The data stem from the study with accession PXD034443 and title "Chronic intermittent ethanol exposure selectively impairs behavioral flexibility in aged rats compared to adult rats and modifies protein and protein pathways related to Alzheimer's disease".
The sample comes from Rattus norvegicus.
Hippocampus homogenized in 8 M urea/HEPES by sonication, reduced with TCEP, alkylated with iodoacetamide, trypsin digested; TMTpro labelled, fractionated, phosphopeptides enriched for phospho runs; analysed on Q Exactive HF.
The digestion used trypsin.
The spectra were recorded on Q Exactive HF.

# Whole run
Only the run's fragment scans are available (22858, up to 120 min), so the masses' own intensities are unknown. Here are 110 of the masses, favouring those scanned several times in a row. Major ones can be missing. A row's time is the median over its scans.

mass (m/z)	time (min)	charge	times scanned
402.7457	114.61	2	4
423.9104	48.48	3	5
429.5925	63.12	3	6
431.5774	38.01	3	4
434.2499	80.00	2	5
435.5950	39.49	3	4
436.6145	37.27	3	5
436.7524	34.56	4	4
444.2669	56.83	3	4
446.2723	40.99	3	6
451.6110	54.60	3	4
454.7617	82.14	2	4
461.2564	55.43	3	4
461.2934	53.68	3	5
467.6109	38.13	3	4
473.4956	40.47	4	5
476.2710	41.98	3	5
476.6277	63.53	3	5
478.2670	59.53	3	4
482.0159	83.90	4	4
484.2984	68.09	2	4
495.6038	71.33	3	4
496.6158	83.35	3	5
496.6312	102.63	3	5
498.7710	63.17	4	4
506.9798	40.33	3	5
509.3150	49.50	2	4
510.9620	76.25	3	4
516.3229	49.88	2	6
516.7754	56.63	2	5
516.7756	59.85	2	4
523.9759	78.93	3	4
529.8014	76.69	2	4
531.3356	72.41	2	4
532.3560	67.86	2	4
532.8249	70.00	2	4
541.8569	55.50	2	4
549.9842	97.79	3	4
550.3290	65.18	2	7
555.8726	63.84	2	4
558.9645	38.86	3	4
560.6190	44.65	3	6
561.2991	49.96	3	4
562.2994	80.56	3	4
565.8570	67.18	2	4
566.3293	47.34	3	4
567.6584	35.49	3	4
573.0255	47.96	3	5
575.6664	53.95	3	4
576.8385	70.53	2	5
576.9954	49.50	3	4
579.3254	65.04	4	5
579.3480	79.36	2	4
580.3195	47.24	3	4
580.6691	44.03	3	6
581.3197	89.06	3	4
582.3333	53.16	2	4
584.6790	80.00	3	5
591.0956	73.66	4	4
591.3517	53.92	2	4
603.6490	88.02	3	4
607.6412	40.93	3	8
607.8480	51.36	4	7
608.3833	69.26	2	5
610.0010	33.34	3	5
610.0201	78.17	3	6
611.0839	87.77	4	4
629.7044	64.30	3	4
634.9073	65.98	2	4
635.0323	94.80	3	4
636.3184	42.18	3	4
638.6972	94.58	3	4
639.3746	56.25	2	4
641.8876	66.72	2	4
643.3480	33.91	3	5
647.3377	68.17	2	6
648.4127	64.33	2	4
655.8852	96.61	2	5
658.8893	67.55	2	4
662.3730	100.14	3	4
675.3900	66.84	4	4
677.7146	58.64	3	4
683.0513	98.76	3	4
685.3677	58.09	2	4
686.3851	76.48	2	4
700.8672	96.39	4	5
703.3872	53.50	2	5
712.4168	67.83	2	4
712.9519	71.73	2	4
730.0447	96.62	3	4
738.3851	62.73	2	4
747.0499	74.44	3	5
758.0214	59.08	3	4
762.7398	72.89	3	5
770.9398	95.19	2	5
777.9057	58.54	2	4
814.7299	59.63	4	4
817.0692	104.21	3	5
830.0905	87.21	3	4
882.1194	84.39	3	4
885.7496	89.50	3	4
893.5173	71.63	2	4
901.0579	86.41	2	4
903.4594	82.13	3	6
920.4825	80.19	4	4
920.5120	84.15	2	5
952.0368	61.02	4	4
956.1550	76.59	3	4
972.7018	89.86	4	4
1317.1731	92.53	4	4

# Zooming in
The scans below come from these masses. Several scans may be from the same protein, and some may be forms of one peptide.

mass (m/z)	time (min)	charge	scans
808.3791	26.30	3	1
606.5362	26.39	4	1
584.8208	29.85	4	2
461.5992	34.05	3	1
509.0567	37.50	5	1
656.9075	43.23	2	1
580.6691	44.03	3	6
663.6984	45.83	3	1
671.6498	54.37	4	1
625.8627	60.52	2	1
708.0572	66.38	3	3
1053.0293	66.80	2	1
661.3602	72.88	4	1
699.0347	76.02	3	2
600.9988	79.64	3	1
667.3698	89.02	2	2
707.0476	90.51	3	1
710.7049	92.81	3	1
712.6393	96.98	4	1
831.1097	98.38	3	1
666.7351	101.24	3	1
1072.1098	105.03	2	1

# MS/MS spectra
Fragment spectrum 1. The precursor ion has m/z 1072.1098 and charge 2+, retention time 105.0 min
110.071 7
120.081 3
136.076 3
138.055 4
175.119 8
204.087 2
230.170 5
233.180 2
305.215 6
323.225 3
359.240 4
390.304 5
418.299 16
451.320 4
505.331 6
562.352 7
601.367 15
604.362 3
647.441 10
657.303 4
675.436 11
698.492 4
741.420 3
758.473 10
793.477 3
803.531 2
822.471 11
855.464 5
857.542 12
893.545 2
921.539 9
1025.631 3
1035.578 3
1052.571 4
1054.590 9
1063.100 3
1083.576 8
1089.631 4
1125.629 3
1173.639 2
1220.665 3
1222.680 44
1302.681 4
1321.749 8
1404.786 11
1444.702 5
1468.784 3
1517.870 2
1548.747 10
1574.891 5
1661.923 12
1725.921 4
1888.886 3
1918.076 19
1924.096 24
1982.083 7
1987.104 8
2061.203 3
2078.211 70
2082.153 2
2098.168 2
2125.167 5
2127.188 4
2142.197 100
Matched peaks:
1222.680,y11
418.299,b1
601.367,y5
857.542,b6-CH4SO
1661.923,y16-CH4SO
675.436,b4
822.471,b5
1404.786,y13-CH4SO
758.473,b5-CH4SO
647.441,a4
921.539,b6
1054.590,y9
175.119,y1
1321.749,y12
562.352,b3
305.215,intact tag
505.331,b2
1574.891,y15-CH4SO
390.304,a1
1725.921,y16
1089.631,b8
359.240,y3
1063.100,p-H2O++
1025.631,b8-CH4SO
1125.629,y10
1468.784,y13
1517.870,y14-CH4SO
893.545,a6
First choice: (tmtpro)-LSGIM(ox)VPAPIQDLEALR (firm)
Protein: Ataxin-10 (Atxn10, Q9ER24)

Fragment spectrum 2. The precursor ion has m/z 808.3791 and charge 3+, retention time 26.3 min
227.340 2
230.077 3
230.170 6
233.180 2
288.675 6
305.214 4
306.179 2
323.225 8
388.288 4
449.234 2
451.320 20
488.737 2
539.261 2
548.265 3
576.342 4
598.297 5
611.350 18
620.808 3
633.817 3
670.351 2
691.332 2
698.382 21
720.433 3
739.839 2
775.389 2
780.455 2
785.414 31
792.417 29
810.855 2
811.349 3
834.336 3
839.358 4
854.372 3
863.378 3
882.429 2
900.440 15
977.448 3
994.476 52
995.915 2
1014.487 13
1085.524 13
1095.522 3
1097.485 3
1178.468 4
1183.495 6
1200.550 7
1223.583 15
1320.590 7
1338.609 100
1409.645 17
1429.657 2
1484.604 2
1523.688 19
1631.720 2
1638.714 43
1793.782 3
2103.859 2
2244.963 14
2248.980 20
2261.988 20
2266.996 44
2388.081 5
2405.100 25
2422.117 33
Matched peaks:
1338.609,b9
994.476,b6
1638.714,b12
785.414,y4
792.417,b4
698.382,y3
451.320,y1
1523.688,b11
611.350,y2
1409.645,b10
1223.583,b8
900.440,y5
1014.487,y6
1085.524,y7
1320.590,b9-H2O
1200.550,y8
288.675,b2++
576.342,b2
305.214,intact tag
977.448,b6-NH3
811.349,b12-NH3++
230.077,int. ND
863.378,b13++
1095.522,b7
548.265,b7++
854.372,b13-H2O++
882.429,y5-H2O
306.179,y2++
775.389,b4-NH3
1631.720,y12
1429.657,y10
488.737,b6-H2O++
539.261,b7-H2O++
810.855,b12-H2O++
First choice: (tmtpro)-RDTDSDTQDANDSSC(cam)K(tmtpro) (firm)
Protein: Disks large-associated protein 4 (Dlgap4, P97839)

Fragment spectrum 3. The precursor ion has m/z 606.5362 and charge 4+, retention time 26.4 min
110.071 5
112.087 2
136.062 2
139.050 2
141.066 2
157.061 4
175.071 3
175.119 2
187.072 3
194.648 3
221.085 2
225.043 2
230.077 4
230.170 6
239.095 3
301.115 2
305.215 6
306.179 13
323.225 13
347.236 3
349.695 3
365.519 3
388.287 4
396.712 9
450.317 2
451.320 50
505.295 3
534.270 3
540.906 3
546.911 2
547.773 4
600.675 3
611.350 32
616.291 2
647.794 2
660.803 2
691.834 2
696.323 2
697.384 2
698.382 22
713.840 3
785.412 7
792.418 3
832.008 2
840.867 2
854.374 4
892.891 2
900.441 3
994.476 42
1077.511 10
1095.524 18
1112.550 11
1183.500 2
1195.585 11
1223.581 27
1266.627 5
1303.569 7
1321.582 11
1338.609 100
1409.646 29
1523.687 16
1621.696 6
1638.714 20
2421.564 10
The same neutral mass as scan 2, at another charge and at about the same time. Shared peaks include scan 2's b11, b12, y1, y2, y2++, y3, y4 and y5.
Matched peaks:
1338.609,b9
451.320,y1
994.476,b6
611.350,y2
1409.646,b10
1223.581,b8
698.382,y3
1638.714,b12
1095.524,b7
1523.687,b11
306.179,y2++
1195.585,a8
1321.582,b9-NH3
1077.511,b7-H2O
396.712,b4++
785.412,y4
1621.696,b12-NH3
305.215,intact tag
157.061,int. SS-H2O
230.077,int. ND
854.374,b13-H2O++
900.441,y5
175.071,int. SS
187.072,int. DA
349.695,y3++
792.418,b4
696.323,b10-H2O++
660.803,b9-H2O++
301.115,int. DAN
112.087,immonium R-NH3
First choice: (tmtpro)-RDTDSDTQDANDSSC(cam)K(tmtpro) (firm)
Protein: Disks large-associated protein 4 (Dlgap4, P97839)

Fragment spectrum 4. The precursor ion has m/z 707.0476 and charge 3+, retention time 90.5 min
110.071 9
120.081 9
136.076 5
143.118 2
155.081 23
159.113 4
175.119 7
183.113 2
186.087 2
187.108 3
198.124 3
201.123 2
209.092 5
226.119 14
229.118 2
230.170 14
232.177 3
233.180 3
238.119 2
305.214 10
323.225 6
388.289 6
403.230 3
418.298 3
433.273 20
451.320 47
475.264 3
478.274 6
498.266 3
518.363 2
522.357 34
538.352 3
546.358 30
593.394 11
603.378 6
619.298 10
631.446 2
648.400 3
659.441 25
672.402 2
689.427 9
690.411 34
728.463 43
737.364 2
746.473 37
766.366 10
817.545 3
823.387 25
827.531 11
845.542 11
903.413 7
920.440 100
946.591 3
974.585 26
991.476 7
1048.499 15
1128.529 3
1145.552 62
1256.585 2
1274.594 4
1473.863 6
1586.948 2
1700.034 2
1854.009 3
Matched peaks:
920.440,y8
1145.552,y11
728.463,b4-H2O
746.473,b4
546.358,b2
974.585,b6
823.387,y7
659.441,b3
155.081,int. PG
433.273,b1
1048.499,y10
226.119,int. PGA
845.542,b5
827.531,b5-H2O
766.366,y6
305.214,intact tag
619.298,y5
120.081,immonium F
903.413,y8-NH3
991.476,y9
175.119,y1
159.113,int. SV-CO
1274.594,y12
187.108,int. SV
817.545,a5
1128.529,y11-NH3
946.591,a6
518.363,a2
631.446,a3
201.123,int. LS
1256.585,y12-H2O
229.118,int. VE
183.113,int. LS-H2O
First choice: (tmtpro)-QLLSVEPGAPGFGNC(cam)LR (firm)
Protein: Beta-1,4 N-acetylgalactosaminyltransferase 1 (B4galnt1, Q10468)

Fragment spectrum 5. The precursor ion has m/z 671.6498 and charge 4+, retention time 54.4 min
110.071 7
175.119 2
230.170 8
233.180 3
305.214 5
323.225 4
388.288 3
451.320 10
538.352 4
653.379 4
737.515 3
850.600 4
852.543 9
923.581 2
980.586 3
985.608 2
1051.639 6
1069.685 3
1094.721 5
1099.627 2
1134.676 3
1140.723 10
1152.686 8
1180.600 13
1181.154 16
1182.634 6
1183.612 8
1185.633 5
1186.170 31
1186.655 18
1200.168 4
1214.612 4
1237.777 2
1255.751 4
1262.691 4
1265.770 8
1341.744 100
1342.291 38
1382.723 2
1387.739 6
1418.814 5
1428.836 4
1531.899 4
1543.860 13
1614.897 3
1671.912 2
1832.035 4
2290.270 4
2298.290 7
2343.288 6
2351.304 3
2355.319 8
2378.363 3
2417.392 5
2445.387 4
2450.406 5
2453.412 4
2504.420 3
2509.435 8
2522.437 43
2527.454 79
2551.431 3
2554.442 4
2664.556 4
Matched peaks:
1342.291,p++
1543.860,b8
1140.723,y5
451.320,y1
852.543,b2
1152.686,b5
1265.770,b6
1051.639,b4
1418.814,y7
305.214,intact tag
1531.899,y8
1255.751,y6
1832.035,y11
1428.836,b7
1069.685,y4
737.515,b1
1614.897,b9
1134.676,b5-H2O
923.581,b3
1671.912,b10
1237.777,a6
First choice: (tmtpro)-K(tmtpro)DAQTLYDAGEK(tmtpro)K(tmtpro) (firm)
Protein: Annexin A3 (Anxa3, P14669)

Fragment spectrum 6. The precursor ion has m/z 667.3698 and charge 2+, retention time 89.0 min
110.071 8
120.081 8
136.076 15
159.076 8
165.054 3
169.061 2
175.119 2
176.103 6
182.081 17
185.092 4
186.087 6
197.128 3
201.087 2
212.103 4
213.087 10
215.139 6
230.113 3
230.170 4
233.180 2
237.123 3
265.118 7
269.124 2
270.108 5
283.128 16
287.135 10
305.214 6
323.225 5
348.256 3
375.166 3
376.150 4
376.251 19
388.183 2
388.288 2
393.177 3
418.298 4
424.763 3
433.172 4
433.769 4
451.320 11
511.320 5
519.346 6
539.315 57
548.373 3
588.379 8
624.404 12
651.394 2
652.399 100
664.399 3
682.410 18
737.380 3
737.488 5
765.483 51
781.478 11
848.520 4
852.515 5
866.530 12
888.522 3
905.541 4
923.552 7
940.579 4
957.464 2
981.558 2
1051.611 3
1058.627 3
Matched peaks:
652.399,b3
539.315,b2
765.483,b4
376.251,b1
182.081,y1
283.128,y2
136.076,immonium Y
624.404,a3
866.530,b5
287.135,int. TGQ
159.076,int. TG
923.552,b6
265.118,y2-H2O
186.087,int. GQ
215.139,int. IT
305.214,intact tag
511.320,a2
737.488,a4
212.103,int. QT-H2O
905.541,b6-H2O
848.520,b5-H2O
348.256,a1
197.128,int. IT-H2O
230.113,int. QT
393.177,y3-H2O
1051.611,b7
388.183,int. TGQT
269.124,int. TGQ-H2O
First choice: (tmtpro)-AYIITGQTY (firm)
Protein: Adenylosuccinate lyase (Adsl, A6HSY1)

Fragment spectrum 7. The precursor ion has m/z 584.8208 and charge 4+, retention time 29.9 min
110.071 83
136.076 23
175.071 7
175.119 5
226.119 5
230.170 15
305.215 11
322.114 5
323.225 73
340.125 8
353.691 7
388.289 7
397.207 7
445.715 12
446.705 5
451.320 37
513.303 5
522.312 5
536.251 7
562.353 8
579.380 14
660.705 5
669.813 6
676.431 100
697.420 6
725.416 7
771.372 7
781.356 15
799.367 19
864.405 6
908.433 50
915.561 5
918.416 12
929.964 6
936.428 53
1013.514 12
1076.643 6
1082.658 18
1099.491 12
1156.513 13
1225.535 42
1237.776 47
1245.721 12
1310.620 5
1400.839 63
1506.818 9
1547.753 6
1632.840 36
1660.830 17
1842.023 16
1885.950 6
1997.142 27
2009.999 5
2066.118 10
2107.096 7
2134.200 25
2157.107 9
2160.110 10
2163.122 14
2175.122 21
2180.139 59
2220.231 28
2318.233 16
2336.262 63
Matched peaks:
676.431,y3
110.071,immonium H
2336.262,p
451.320,y1
1632.840,a12
136.076,immonium Y
1660.830,b12
579.380,y2
305.215,intact tag
562.353,y2-NH3
1547.753,b11
1885.950,b14
915.561,y6-H2O
First choice: (tmtpro)-DSHTRTTHYGSLPQK(tmtpro) (good)
Protein: Myelin basic protein (Mbp, P02688)

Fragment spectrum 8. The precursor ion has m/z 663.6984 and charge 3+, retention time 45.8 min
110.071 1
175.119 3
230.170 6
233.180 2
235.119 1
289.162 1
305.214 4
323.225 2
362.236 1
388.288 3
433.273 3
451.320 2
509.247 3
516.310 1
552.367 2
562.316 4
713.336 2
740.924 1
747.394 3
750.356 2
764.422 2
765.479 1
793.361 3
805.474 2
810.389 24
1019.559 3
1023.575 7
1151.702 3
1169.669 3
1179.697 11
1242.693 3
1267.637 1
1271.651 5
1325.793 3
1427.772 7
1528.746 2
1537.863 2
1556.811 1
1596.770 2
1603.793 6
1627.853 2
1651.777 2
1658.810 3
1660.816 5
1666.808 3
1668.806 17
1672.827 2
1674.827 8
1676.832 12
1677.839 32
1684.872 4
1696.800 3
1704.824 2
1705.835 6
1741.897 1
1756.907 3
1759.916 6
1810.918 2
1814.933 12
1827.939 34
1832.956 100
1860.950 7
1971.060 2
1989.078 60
Matched peaks:
1989.078,p
810.389,y8
1179.697,b6
1427.772,y11
562.316,b3
305.214,intact tag
793.361,y8-NH3
1242.693,y9
747.394,b5
175.119,y1
509.247,y5
433.273,b2
1151.702,a6
1627.853,y13
713.336,y7
1537.863,b10
1556.811,y12
289.162,y3
362.236,b1
740.924,b9++
First choice: (tmtpro)-GAEGQK(tmtpro)PGFGYGGR (firm)
Protein: Myelin basic protein (Mbp, P02688)

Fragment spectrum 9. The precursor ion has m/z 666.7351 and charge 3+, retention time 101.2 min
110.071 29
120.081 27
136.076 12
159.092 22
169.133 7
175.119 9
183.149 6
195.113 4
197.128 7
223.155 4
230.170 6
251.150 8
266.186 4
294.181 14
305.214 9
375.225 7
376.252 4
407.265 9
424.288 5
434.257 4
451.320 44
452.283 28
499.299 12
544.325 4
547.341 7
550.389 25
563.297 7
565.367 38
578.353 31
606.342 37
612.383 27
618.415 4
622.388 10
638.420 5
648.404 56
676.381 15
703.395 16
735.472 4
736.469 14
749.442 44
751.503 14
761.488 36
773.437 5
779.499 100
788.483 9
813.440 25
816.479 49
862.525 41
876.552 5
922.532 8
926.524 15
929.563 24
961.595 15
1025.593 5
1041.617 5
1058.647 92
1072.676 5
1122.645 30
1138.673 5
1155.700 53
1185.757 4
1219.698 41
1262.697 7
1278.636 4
Matched peaks:
779.499,b4
1058.647,y9-CH4SO
648.404,b3-H2O
1155.700,y10-CH4SO
749.442,y6-CH4SO
1219.698,y10
862.525,y7-CH4SO
565.367,b2
761.488,b4-H2O
1122.645,y9
110.071,immonium H
452.283,b1
612.383,y5-CH4SO
120.081,immonium F
813.440,y6
961.595,y8-CH4SO
926.524,y7
676.381,y5
294.181,int. PPV
751.503,a4
499.299,y4-CH4SO
407.265,int. LPPV
175.119,y1
305.214,intact tag
563.297,y4
876.552,b5
638.420,a3
1025.593,y8
424.288,a1
1072.676,b7
1185.757,b8
544.325,int. PPVLH
First choice: (tmtpro)-FLTLPPVLHLQLM(ox)R (firm)
Protein: Ubiquitin carboxyl-terminal hydrolase 7 (Usp7, Q4VSI4)

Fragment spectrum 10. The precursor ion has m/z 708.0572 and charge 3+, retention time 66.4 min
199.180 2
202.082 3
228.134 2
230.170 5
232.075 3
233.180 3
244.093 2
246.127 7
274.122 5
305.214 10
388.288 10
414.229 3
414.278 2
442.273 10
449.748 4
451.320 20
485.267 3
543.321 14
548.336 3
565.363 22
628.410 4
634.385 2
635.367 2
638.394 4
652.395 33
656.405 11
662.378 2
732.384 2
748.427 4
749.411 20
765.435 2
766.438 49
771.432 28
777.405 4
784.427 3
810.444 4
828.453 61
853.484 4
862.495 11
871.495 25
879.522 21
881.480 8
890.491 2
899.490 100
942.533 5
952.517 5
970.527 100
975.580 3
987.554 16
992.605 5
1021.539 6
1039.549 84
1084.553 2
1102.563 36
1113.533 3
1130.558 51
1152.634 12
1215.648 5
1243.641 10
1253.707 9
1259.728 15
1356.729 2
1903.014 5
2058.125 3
Matched peaks:
970.527,b7
899.490,b6
828.453,b5
1130.558,b8
766.438,y4
1102.563,a8
652.395,y3
771.432,b4
871.495,a6
565.363,y2
879.522,y5
451.320,y1
749.411,y4-NH3
543.321,b2
1152.634,y7
656.405,b3
862.495,y5-NH3
442.273,b1
305.214,intact tag
1243.641,b9
881.480,b6-H2O
246.127,int. C(cam)L-CO
952.517,b7-H2O
942.533,a7
274.122,int. C(cam)L
992.605,y6
1215.648,a9
638.394,b3-H2O
748.427,y4-H2O
628.410,a3
810.444,b5-H2O
202.082,int. NS
975.580,y6-NH3
232.075,int. AC(cam)
548.336,y2-NH3
635.367,y3-NH3
634.385,y3-H2O
244.093,int. DGA
414.278,a1
1356.729,b10
228.134,int. LN
First choice: (tmtpro)-HTLDGAAC(cam)LLNSNK(tmtpro) (firm)
Protein: MOB-like protein phocein (Mob4, Q9QYW3)

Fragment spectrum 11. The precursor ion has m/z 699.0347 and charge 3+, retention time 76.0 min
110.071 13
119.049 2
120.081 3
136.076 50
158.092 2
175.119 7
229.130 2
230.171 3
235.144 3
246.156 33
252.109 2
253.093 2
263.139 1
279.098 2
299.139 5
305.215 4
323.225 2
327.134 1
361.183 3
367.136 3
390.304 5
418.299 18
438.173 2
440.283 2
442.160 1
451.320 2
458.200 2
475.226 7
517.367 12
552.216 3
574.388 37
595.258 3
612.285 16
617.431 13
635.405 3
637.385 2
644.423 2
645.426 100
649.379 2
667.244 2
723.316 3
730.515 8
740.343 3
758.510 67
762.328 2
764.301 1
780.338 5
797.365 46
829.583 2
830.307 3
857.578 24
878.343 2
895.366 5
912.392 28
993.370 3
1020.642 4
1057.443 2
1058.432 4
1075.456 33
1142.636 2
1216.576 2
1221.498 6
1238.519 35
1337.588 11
Matched peaks:
645.426,b4
758.510,b5
136.076,immonium Y
797.365,y7
574.388,b3
1238.519,y10
246.156,y2
1075.456,y9
912.392,y8
857.578,b6
418.299,b1
612.285,y5
110.071,immonium H
617.431,a4
517.367,b2
1337.588,y11
730.515,a5
175.119,y1
475.226,y4
1221.498,y10-NH3
780.338,y7-NH3
390.304,a1
895.366,y8-NH3
299.139,int. YY-CO
1058.432,y9-NH3
1020.642,b7
305.215,intact tag
367.136,int. HND
235.144,int. VY-CO
723.316,y6-NH3
361.183,y3
595.258,y5-NH3
740.343,y6
252.109,int. HN
438.173,int. DGQH
829.583,a6
158.092,y1-NH3
279.098,int. YD
1057.443,y9-H2O
458.200,y4-NH3
229.130,y2-NH3
263.139,int. VY
442.160,int. YYD
327.134,int. YY
First choice: (tmtpro)-LVGAIVYYDGQHNDAR (firm)
Protein: Glycerol-3-phosphate dehydrogenase, mitochondrial (Gpd2, P35571)

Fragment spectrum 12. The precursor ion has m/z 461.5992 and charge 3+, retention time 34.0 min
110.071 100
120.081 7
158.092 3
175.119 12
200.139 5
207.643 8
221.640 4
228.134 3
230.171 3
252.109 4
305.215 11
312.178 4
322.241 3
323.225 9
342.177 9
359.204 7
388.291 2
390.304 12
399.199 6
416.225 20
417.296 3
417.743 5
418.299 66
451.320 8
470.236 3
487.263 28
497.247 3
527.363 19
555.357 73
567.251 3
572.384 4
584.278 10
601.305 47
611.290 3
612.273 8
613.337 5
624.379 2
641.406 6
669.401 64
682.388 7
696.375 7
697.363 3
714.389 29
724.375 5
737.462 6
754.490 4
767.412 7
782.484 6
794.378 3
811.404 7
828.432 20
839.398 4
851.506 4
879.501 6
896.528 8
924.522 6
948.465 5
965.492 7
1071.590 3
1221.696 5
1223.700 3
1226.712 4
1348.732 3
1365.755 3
Matched peaks:
110.071,immonium H
555.357,b2
418.299,b1
669.401,b3
601.305,y6
714.389,y7
487.263,y5
828.432,y8
416.225,y4
527.363,a2
390.304,a1
175.119,y1
305.215,intact tag
584.278,y6-NH3
342.177,y3-NH3
896.528,b5
811.404,y8-NH3
965.492,y9
359.204,y3
696.375,y7-H2O
399.199,y4-NH3
879.501,b5-NH3
641.406,a3
782.484,b4
948.465,y9-NH3
200.139,int. NL-CO
754.490,a4
252.109,int. HN
158.092,y1-NH3
228.134,int. NL
470.236,y5-NH3
697.363,y7-NH3
First choice: (tmtpro)-LHNLNAGPSR (firm)
Protein: Glycerol-3-phosphate dehydrogenase, mitochondrial (Gpd2, P35571)

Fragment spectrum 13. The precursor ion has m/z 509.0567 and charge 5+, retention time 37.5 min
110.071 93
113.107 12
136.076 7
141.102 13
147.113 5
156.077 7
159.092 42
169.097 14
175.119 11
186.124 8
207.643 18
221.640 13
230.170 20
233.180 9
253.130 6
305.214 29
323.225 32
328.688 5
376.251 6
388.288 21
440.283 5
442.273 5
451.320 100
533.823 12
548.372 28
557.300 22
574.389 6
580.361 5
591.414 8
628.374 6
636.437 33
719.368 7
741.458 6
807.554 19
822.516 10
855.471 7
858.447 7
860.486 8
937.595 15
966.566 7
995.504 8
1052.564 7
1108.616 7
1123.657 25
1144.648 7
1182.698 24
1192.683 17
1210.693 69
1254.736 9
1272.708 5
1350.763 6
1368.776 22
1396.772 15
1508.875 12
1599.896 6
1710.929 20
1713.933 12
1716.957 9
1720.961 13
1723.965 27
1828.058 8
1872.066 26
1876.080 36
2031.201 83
Matched peaks:
451.320,y1
110.071,immonium H
305.214,intact tag
548.372,y2
557.300,b2
221.640,b1++
995.504,b6
858.447,b5
628.374,a3
442.273,b1
328.688,b3++
First choice: (tmtpro)-HDVMAHVHTFGHC(cam)C(cam)PK(tmtpro) (good)
Protein: Adenylosuccinate lyase (Adsl, A6HSY1)

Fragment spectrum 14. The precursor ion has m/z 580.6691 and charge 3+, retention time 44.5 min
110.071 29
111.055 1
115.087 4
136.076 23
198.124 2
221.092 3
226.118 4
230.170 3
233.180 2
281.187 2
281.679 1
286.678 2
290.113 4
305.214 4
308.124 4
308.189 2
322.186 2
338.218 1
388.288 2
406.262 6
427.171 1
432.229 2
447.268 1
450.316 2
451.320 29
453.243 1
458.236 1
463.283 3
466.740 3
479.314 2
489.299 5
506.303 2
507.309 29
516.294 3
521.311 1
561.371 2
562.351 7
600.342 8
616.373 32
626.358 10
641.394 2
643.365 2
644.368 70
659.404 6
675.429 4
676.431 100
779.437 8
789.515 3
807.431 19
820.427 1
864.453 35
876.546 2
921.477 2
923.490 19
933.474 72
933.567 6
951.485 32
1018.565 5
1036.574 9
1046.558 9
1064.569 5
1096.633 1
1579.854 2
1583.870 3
Against scan 7, the neutral mass is about 596.27 Da lighter. Shared peaks include that scan's y1 and y3. Shifted by that mass: scan 7's b11 to 951.485 (b6 here), b12 to 1064.569 (b7 here).
Matched peaks:
676.431,y3
933.474,b6-H2O
644.368,b3
864.453,b5
616.373,a3
951.485,b6
451.320,y1
507.309,b2
110.071,immonium H
136.076,immonium Y
807.431,b4
923.490,a6
626.358,b3-H2O
1046.558,b7-H2O
1036.574,a7
779.437,a4
562.351,y2-NH3
659.404,y3-NH3
406.262,b1
933.567,y6
1064.569,b7
489.299,b2-H2O
290.113,int. YGS-H2O
305.214,intact tag
308.124,int. YGS
226.118,int. PQ
789.515,y4
221.092,int. YG
876.546,y5
198.124,int. PQ-CO
561.371,y2-H2O
479.314,a2
281.679,y2-NH3++
1096.633,y7
First choice: (tmtpro)-TTHYGSLPQK(tmtpro) (firm)
Protein: Myelin basic protein (Mbp, P02688)

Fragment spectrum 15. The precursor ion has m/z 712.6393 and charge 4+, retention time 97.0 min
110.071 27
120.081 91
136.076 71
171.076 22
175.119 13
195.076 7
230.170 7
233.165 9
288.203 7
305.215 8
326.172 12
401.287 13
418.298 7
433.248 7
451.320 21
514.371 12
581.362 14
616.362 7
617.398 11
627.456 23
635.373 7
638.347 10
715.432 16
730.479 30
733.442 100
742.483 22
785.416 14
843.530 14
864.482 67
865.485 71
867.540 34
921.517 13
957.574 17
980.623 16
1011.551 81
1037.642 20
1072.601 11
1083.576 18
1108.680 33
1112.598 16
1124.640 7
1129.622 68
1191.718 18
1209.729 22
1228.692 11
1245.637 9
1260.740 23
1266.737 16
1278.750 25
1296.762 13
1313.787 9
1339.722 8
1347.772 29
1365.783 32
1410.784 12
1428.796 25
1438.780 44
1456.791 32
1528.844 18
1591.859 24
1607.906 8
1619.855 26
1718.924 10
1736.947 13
Matched peaks:
136.076,immonium Y
1129.622,y10
1438.780,b12-H2O
867.540,b6
1108.680,b9
1456.791,b12
730.479,b5
110.071,immonium H
1619.855,b13
1428.796,a12
1278.750,b11-H2O
1591.859,a13
627.456,y5
1209.729,b10
742.483,y6
1037.642,b8
1191.718,b10-H2O
957.574,y8
980.623,b7
1112.598,y10-NH3
843.530,y7
1296.762,b11
175.119,y1
401.287,y3
514.371,y4
617.398,b4
1228.692,y11
1072.601,y9
1718.924,b14
305.215,intact tag
288.203,y2
First choice: (tmtpro)-AAGIIHLGATSC(cam)YVGDNTDLIILR (firm)
Protein: Adenylosuccinate lyase (Adsl, A6HSY1)

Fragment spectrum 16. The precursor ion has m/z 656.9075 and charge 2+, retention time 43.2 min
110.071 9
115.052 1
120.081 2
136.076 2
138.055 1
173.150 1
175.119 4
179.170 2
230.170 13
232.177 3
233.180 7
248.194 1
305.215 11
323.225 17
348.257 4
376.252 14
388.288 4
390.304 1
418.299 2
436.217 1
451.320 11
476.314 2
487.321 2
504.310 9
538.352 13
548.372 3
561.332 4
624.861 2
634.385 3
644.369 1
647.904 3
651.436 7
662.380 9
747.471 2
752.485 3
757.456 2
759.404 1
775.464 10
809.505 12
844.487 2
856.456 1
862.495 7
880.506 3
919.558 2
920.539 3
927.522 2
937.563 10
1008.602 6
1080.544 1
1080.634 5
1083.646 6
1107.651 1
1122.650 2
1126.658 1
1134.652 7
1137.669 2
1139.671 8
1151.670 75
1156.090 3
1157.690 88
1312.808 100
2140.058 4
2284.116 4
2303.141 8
Matched peaks:
1312.808,p
376.252,b1
538.352,y2
809.505,y5
451.320,y1
305.215,intact tag
775.464,b5
937.563,y6
662.380,b4
504.310,b2
862.495,b6
651.436,y3
348.257,a1
561.332,b3
752.485,y4
634.385,a4
920.539,y6-NH3
647.904,p-H2O++
747.471,a5
476.314,a2
757.456,b5-H2O
844.487,b6-H2O
919.558,y6-H2O
644.369,b4-H2O
First choice: (tmtpro)-AQGTLSK(tmtpro) (firm)
Protein: Myelin basic protein (Mbp, P02688)

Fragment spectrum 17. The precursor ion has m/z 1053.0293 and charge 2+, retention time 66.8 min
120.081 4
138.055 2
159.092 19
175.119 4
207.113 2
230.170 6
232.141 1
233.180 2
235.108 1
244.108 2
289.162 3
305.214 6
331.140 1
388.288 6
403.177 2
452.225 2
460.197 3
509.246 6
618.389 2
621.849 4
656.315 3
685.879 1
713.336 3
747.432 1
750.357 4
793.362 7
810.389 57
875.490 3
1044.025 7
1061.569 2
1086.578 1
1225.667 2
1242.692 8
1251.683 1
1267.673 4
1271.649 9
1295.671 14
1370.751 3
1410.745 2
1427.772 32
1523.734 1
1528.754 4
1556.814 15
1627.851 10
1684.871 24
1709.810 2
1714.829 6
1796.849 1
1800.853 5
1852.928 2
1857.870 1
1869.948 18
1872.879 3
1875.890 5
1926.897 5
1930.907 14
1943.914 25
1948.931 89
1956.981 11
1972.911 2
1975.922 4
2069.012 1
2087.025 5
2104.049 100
Compared with scan 8, this peptide measures about 115.97 Da heavier. Shared peaks include scan 8's y3, y5, y7, y8, y9, y11, y12 and y13. Moved by the same mass: that scan's b6 to 1295.671 (b9 here).
Matched peaks:
810.389,y8
1427.772,y11
1684.871,y14
159.092,immonium W
1556.814,y12
1295.671,b9
1627.851,y13
1242.692,y9
1044.025,p-H2O++
793.362,y8-NH3
509.246,y5
305.214,intact tag
1267.673,a9
175.119,y1
120.081,immonium F
621.849,y9++
289.162,y3
713.336,y7
460.197,b4-H2O
1370.751,y10
656.315,y6
452.225,y4
207.113,a2
1852.928,y15-H2O
1410.745,y11-NH3
618.389,int. GQK(tmtpro)
1225.667,y9-NH3
244.108,int. WG
403.177,b3-H2O
235.108,b2
331.140,int. SWG
747.432,int. EGQK(tmtpro)
685.879,y10++
232.141,y2
First choice: FSWGAEGQK(tmtpro)PGFGYGGR (firm)
Protein: Myelin basic protein (Mbp, P02688)

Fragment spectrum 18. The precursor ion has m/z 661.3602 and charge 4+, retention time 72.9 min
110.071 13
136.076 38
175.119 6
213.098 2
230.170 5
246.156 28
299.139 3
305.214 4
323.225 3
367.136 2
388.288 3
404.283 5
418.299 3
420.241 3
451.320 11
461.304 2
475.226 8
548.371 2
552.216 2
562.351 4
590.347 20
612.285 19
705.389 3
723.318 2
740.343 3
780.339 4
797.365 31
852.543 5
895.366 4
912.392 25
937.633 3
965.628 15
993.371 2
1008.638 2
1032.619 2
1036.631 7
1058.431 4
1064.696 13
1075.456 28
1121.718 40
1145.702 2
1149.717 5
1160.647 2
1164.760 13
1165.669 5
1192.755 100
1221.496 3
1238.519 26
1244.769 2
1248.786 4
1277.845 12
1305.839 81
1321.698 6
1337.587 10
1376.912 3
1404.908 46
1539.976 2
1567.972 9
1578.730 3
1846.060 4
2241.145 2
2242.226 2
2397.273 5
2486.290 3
Relative to scan 11, the neutral mass is about 547.33 Da heavier. Shared peaks include scan 11's y4, y5, y6, y7, y8, y9, y10 and y11. Shifted by that mass: that scan's b1 to 965.628 (b3 here), b2 to 1064.696 (b4 here), b3 to 1121.718 (b5 here), b4 to 1192.755 (b6 here), b5 to 1305.839 (b7 here).
Matched peaks:
1192.755,b6
1305.839,b7
1404.908,b8
1121.718,b5
136.076,immonium Y
797.365,y7
246.156,y2
1075.456,y9
1238.519,y10
912.392,y8
612.285,y5
965.628,b3
110.071,immonium H
1064.696,b4
1164.760,a6
1277.845,a7
1337.587,y11
1567.972,b9
475.226,y4
175.119,y1
852.543,b2
2397.273,b16
1846.060,b11
305.214,intact tag
780.339,y7-NH3
1058.431,y9-NH3
895.366,y8-NH3
740.343,y6
420.241,b1
1578.730,y14
1221.496,y10-NH3
1376.912,a8
937.633,a3
1539.976,a9
367.136,int. HND
723.318,y6-NH3
First choice: (tmtpro)-DK(tmtpro)LVGAIVYYDGQHNDAR (firm)
Protein: Glycerol-3-phosphate dehydrogenase, mitochondrial (Gpd2, P35571)

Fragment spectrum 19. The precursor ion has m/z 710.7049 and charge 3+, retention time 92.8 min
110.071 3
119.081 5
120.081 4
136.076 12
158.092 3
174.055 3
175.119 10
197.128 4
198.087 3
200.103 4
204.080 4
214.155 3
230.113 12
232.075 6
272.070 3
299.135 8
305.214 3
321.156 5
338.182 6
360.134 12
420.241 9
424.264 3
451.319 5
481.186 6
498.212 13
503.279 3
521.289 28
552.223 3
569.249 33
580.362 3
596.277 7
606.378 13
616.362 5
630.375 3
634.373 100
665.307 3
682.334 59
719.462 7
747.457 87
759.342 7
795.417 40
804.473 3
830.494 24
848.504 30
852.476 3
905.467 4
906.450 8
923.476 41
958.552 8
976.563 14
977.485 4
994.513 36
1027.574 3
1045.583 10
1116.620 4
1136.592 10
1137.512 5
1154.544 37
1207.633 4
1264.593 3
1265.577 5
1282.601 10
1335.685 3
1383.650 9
Matched peaks:
634.373,b3
747.457,b4
682.334,y5
923.476,y7
795.417,y6
1154.544,y9
994.513,y8
569.249,y4
848.504,b5
521.289,b2
830.494,b5-H2O
976.563,b6
498.212,y3
606.378,a3
230.113,int. TQ
360.134,int. QC(cam)A
136.076,immonium Y
175.119,y1
1136.592,b7
1282.601,y10
1383.650,y11
420.241,b1
906.450,y7-NH3
958.552,b6-H2O
719.462,a4
481.186,y3-NH3
232.075,int. C(cam)A
338.182,y2
616.362,b3-H2O
321.156,y2-NH3
1265.577,y10-NH3
1137.512,y9-NH3
200.103,int. AQ
204.080,int. C(cam)A-CO
977.485,y8-NH3
1207.633,b8
305.214,intact tag
665.307,y5-NH3
1335.685,b9
552.223,y4-NH3
503.279,b2-H2O
158.092,y1-NH3
First choice: (tmtpro)-DTLITQC(cam)AQILAC(cam)YR (firm)
Protein: SEC24 homolog C, COPII coat complex component (Sec24c, A0A0G2K626)

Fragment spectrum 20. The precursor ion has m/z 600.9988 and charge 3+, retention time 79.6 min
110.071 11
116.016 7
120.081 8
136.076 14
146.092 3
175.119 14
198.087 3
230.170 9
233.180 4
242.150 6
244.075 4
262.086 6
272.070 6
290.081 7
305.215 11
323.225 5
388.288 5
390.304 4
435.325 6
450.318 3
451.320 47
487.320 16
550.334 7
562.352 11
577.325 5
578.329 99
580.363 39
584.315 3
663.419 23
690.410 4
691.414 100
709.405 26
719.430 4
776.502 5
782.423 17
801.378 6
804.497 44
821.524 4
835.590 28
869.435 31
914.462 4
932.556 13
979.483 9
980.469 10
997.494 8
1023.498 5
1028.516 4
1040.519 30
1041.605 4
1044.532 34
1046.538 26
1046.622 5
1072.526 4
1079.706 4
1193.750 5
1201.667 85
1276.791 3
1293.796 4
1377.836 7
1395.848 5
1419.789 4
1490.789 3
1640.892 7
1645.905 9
Matched peaks:
691.414,b3
578.329,b2
451.320,y1
804.497,b4
580.363,y2
869.435,y4
709.405,y3
663.419,a3
932.556,b5
562.352,y2-H2O
305.215,intact tag
980.469,y5-NH3
979.483,y5-H2O
997.494,y5
550.334,a2
290.081,int. C(cam)E
242.150,int. LQ
272.070,int. C(cam)E-H2O
262.086,int. C(cam)E-CO
776.502,a4
390.304,a1
First choice: (tmtpro)-LC(cam)ILQC(cam)EEK(tmtpro) (firm)
Protein: Prepronociceptin (Pnoc, Q62923)

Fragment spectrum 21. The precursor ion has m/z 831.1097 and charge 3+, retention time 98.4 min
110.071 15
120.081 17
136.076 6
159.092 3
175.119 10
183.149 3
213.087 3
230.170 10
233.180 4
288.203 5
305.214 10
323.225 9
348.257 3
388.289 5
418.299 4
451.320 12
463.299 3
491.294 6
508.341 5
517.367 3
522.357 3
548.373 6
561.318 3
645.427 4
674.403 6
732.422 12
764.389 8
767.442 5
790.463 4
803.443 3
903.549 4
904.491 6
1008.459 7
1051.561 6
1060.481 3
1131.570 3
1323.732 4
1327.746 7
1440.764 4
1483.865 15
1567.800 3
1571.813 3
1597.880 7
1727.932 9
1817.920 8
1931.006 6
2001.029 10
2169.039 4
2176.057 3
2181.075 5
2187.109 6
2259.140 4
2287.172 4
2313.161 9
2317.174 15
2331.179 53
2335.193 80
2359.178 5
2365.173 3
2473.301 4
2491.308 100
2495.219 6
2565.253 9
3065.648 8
Matched peaks:
2491.308,p
120.081,immonium F
1483.865,y9
2001.029,y14
305.214,intact tag
175.119,y1
1727.932,y11
1817.920,b10
764.389,b4
1008.459,b6
2187.109,b13-NH3
904.491,y7
491.294,b1
1051.561,y8
674.403,y5
1931.006,b11
288.203,y2
1440.764,b7
803.443,y6
159.092,immonium W
561.318,y4
463.299,a1
First choice: (tmtpro)-WGTDEDK(tmtpro)FTEILC(cam)LR (firm)
Protein: Annexin A3 (Anxa3, P14669)

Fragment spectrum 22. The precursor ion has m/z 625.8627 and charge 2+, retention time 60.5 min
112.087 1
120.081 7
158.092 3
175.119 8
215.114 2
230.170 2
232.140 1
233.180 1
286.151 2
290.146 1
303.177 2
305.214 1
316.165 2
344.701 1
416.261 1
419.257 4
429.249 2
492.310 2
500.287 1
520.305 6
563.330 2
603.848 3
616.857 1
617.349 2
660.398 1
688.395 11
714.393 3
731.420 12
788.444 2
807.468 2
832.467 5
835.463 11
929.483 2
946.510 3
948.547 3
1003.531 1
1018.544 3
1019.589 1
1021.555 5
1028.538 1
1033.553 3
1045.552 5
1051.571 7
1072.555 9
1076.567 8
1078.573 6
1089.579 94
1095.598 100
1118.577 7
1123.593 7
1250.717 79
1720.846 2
Matched peaks:
1250.717,p
731.420,y7
835.463,b5
688.395,b4
175.119,y1
120.081,immonium F
520.305,b2
832.467,y8
419.257,b1
948.547,b6
714.393,y7-NH3
158.092,y1-NH3
492.310,a2
286.151,y3-NH3
215.114,y2-NH3
807.468,a5
303.177,y3
563.330,y5
112.087,immonium R-NH3
1019.589,b7
416.261,y4
232.140,y2
616.857,p-H2O++
305.214,intact tag
660.398,a4
First choice: (tmtpro)-NTPAFLAGR (firm)
Protein: Annexin A3 (Anxa3, P14669)

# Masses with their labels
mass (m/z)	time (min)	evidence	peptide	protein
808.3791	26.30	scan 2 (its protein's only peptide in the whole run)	(tmtpro)-RDTDSDTQDANDSSC(cam)K(tmtpro)	Dlgap4 (rests on one peptide)
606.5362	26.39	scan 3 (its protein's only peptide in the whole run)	(tmtpro)-RDTDSDTQDANDSSC(cam)K(tmtpro)	Dlgap4 (rests on one peptide)
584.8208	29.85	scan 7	(tmtpro)-DSHTRTTHYGSLPQK(tmtpro)	Mbp
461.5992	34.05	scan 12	(tmtpro)-LHNLNAGPSR	Gpd2
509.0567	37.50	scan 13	(tmtpro)-HDVMAHVHTFGHC(cam)C(cam)PK(tmtpro)	Adsl
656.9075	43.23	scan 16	(tmtpro)-AQGTLSK(tmtpro)	Mbp
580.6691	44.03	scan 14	(tmtpro)-TTHYGSLPQK(tmtpro)	Mbp
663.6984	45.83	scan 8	(tmtpro)-GAEGQK(tmtpro)PGFGYGGR	Mbp
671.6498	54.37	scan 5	(tmtpro)-K(tmtpro)DAQTLYDAGEK(tmtpro)K(tmtpro)	Anxa3
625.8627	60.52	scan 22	(tmtpro)-NTPAFLAGR	Anxa3
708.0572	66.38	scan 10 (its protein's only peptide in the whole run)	(tmtpro)-HTLDGAAC(cam)LLNSNK(tmtpro)	Mob4 (rests on one peptide)
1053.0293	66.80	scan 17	FSWGAEGQK(tmtpro)PGFGYGGR	Mbp
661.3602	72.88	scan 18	(tmtpro)-DK(tmtpro)LVGAIVYYDGQHNDAR	Gpd2
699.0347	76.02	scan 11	(tmtpro)-LVGAIVYYDGQHNDAR	Gpd2
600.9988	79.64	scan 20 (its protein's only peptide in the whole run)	(tmtpro)-LC(cam)ILQC(cam)EEK(tmtpro)	Pnoc (rests on one peptide)
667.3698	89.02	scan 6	(tmtpro)-AYIITGQTY	Adsl
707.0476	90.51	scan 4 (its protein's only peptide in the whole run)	(tmtpro)-QLLSVEPGAPGFGNC(cam)LR	B4galnt1 (rests on one peptide)
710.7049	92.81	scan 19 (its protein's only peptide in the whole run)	(tmtpro)-DTLITQC(cam)AQILAC(cam)YR	Sec24c (rests on one peptide)
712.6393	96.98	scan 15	(tmtpro)-AAGIIHLGATSC(cam)YVGDNTDLIILR	Adsl
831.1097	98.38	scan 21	(tmtpro)-WGTDEDK(tmtpro)FTEILC(cam)LR	Anxa3
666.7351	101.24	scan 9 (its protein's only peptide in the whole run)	(tmtpro)-FLTLPPVLHLQLM(ox)R	Usp7 (rests on one peptide)
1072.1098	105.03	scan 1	(tmtpro)-LSGIM(ox)VPAPIQDLEALR	Atxn10

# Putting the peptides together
- Scans 5, 21 and 22: 3 peptides of Annexin A3 (Anxa3, P14669). These scans cover residues 178-205 and 250-258 of its 324 residues.
- Scans 6, 13 and 15: 3 peptides of Adenylosuccinate lyase (Adsl, A6HSY1). These scans cover residues 86-125 and 235-243 of its 484 residues.
- Scans 7, 8, 14, 16 and 17: 5 peptides of Myelin basic protein (Mbp, P02688). These scans cover residues 86-100, 138-154 and 171-177 of its 195 residues.
- Scans 11, 12 and 18: 3 peptides of Glycerol-3-phosphate dehydrogenase, mitochondrial (Gpd2, P35571). These scans cover residues 210-227 and 454-463 of its 727 residues.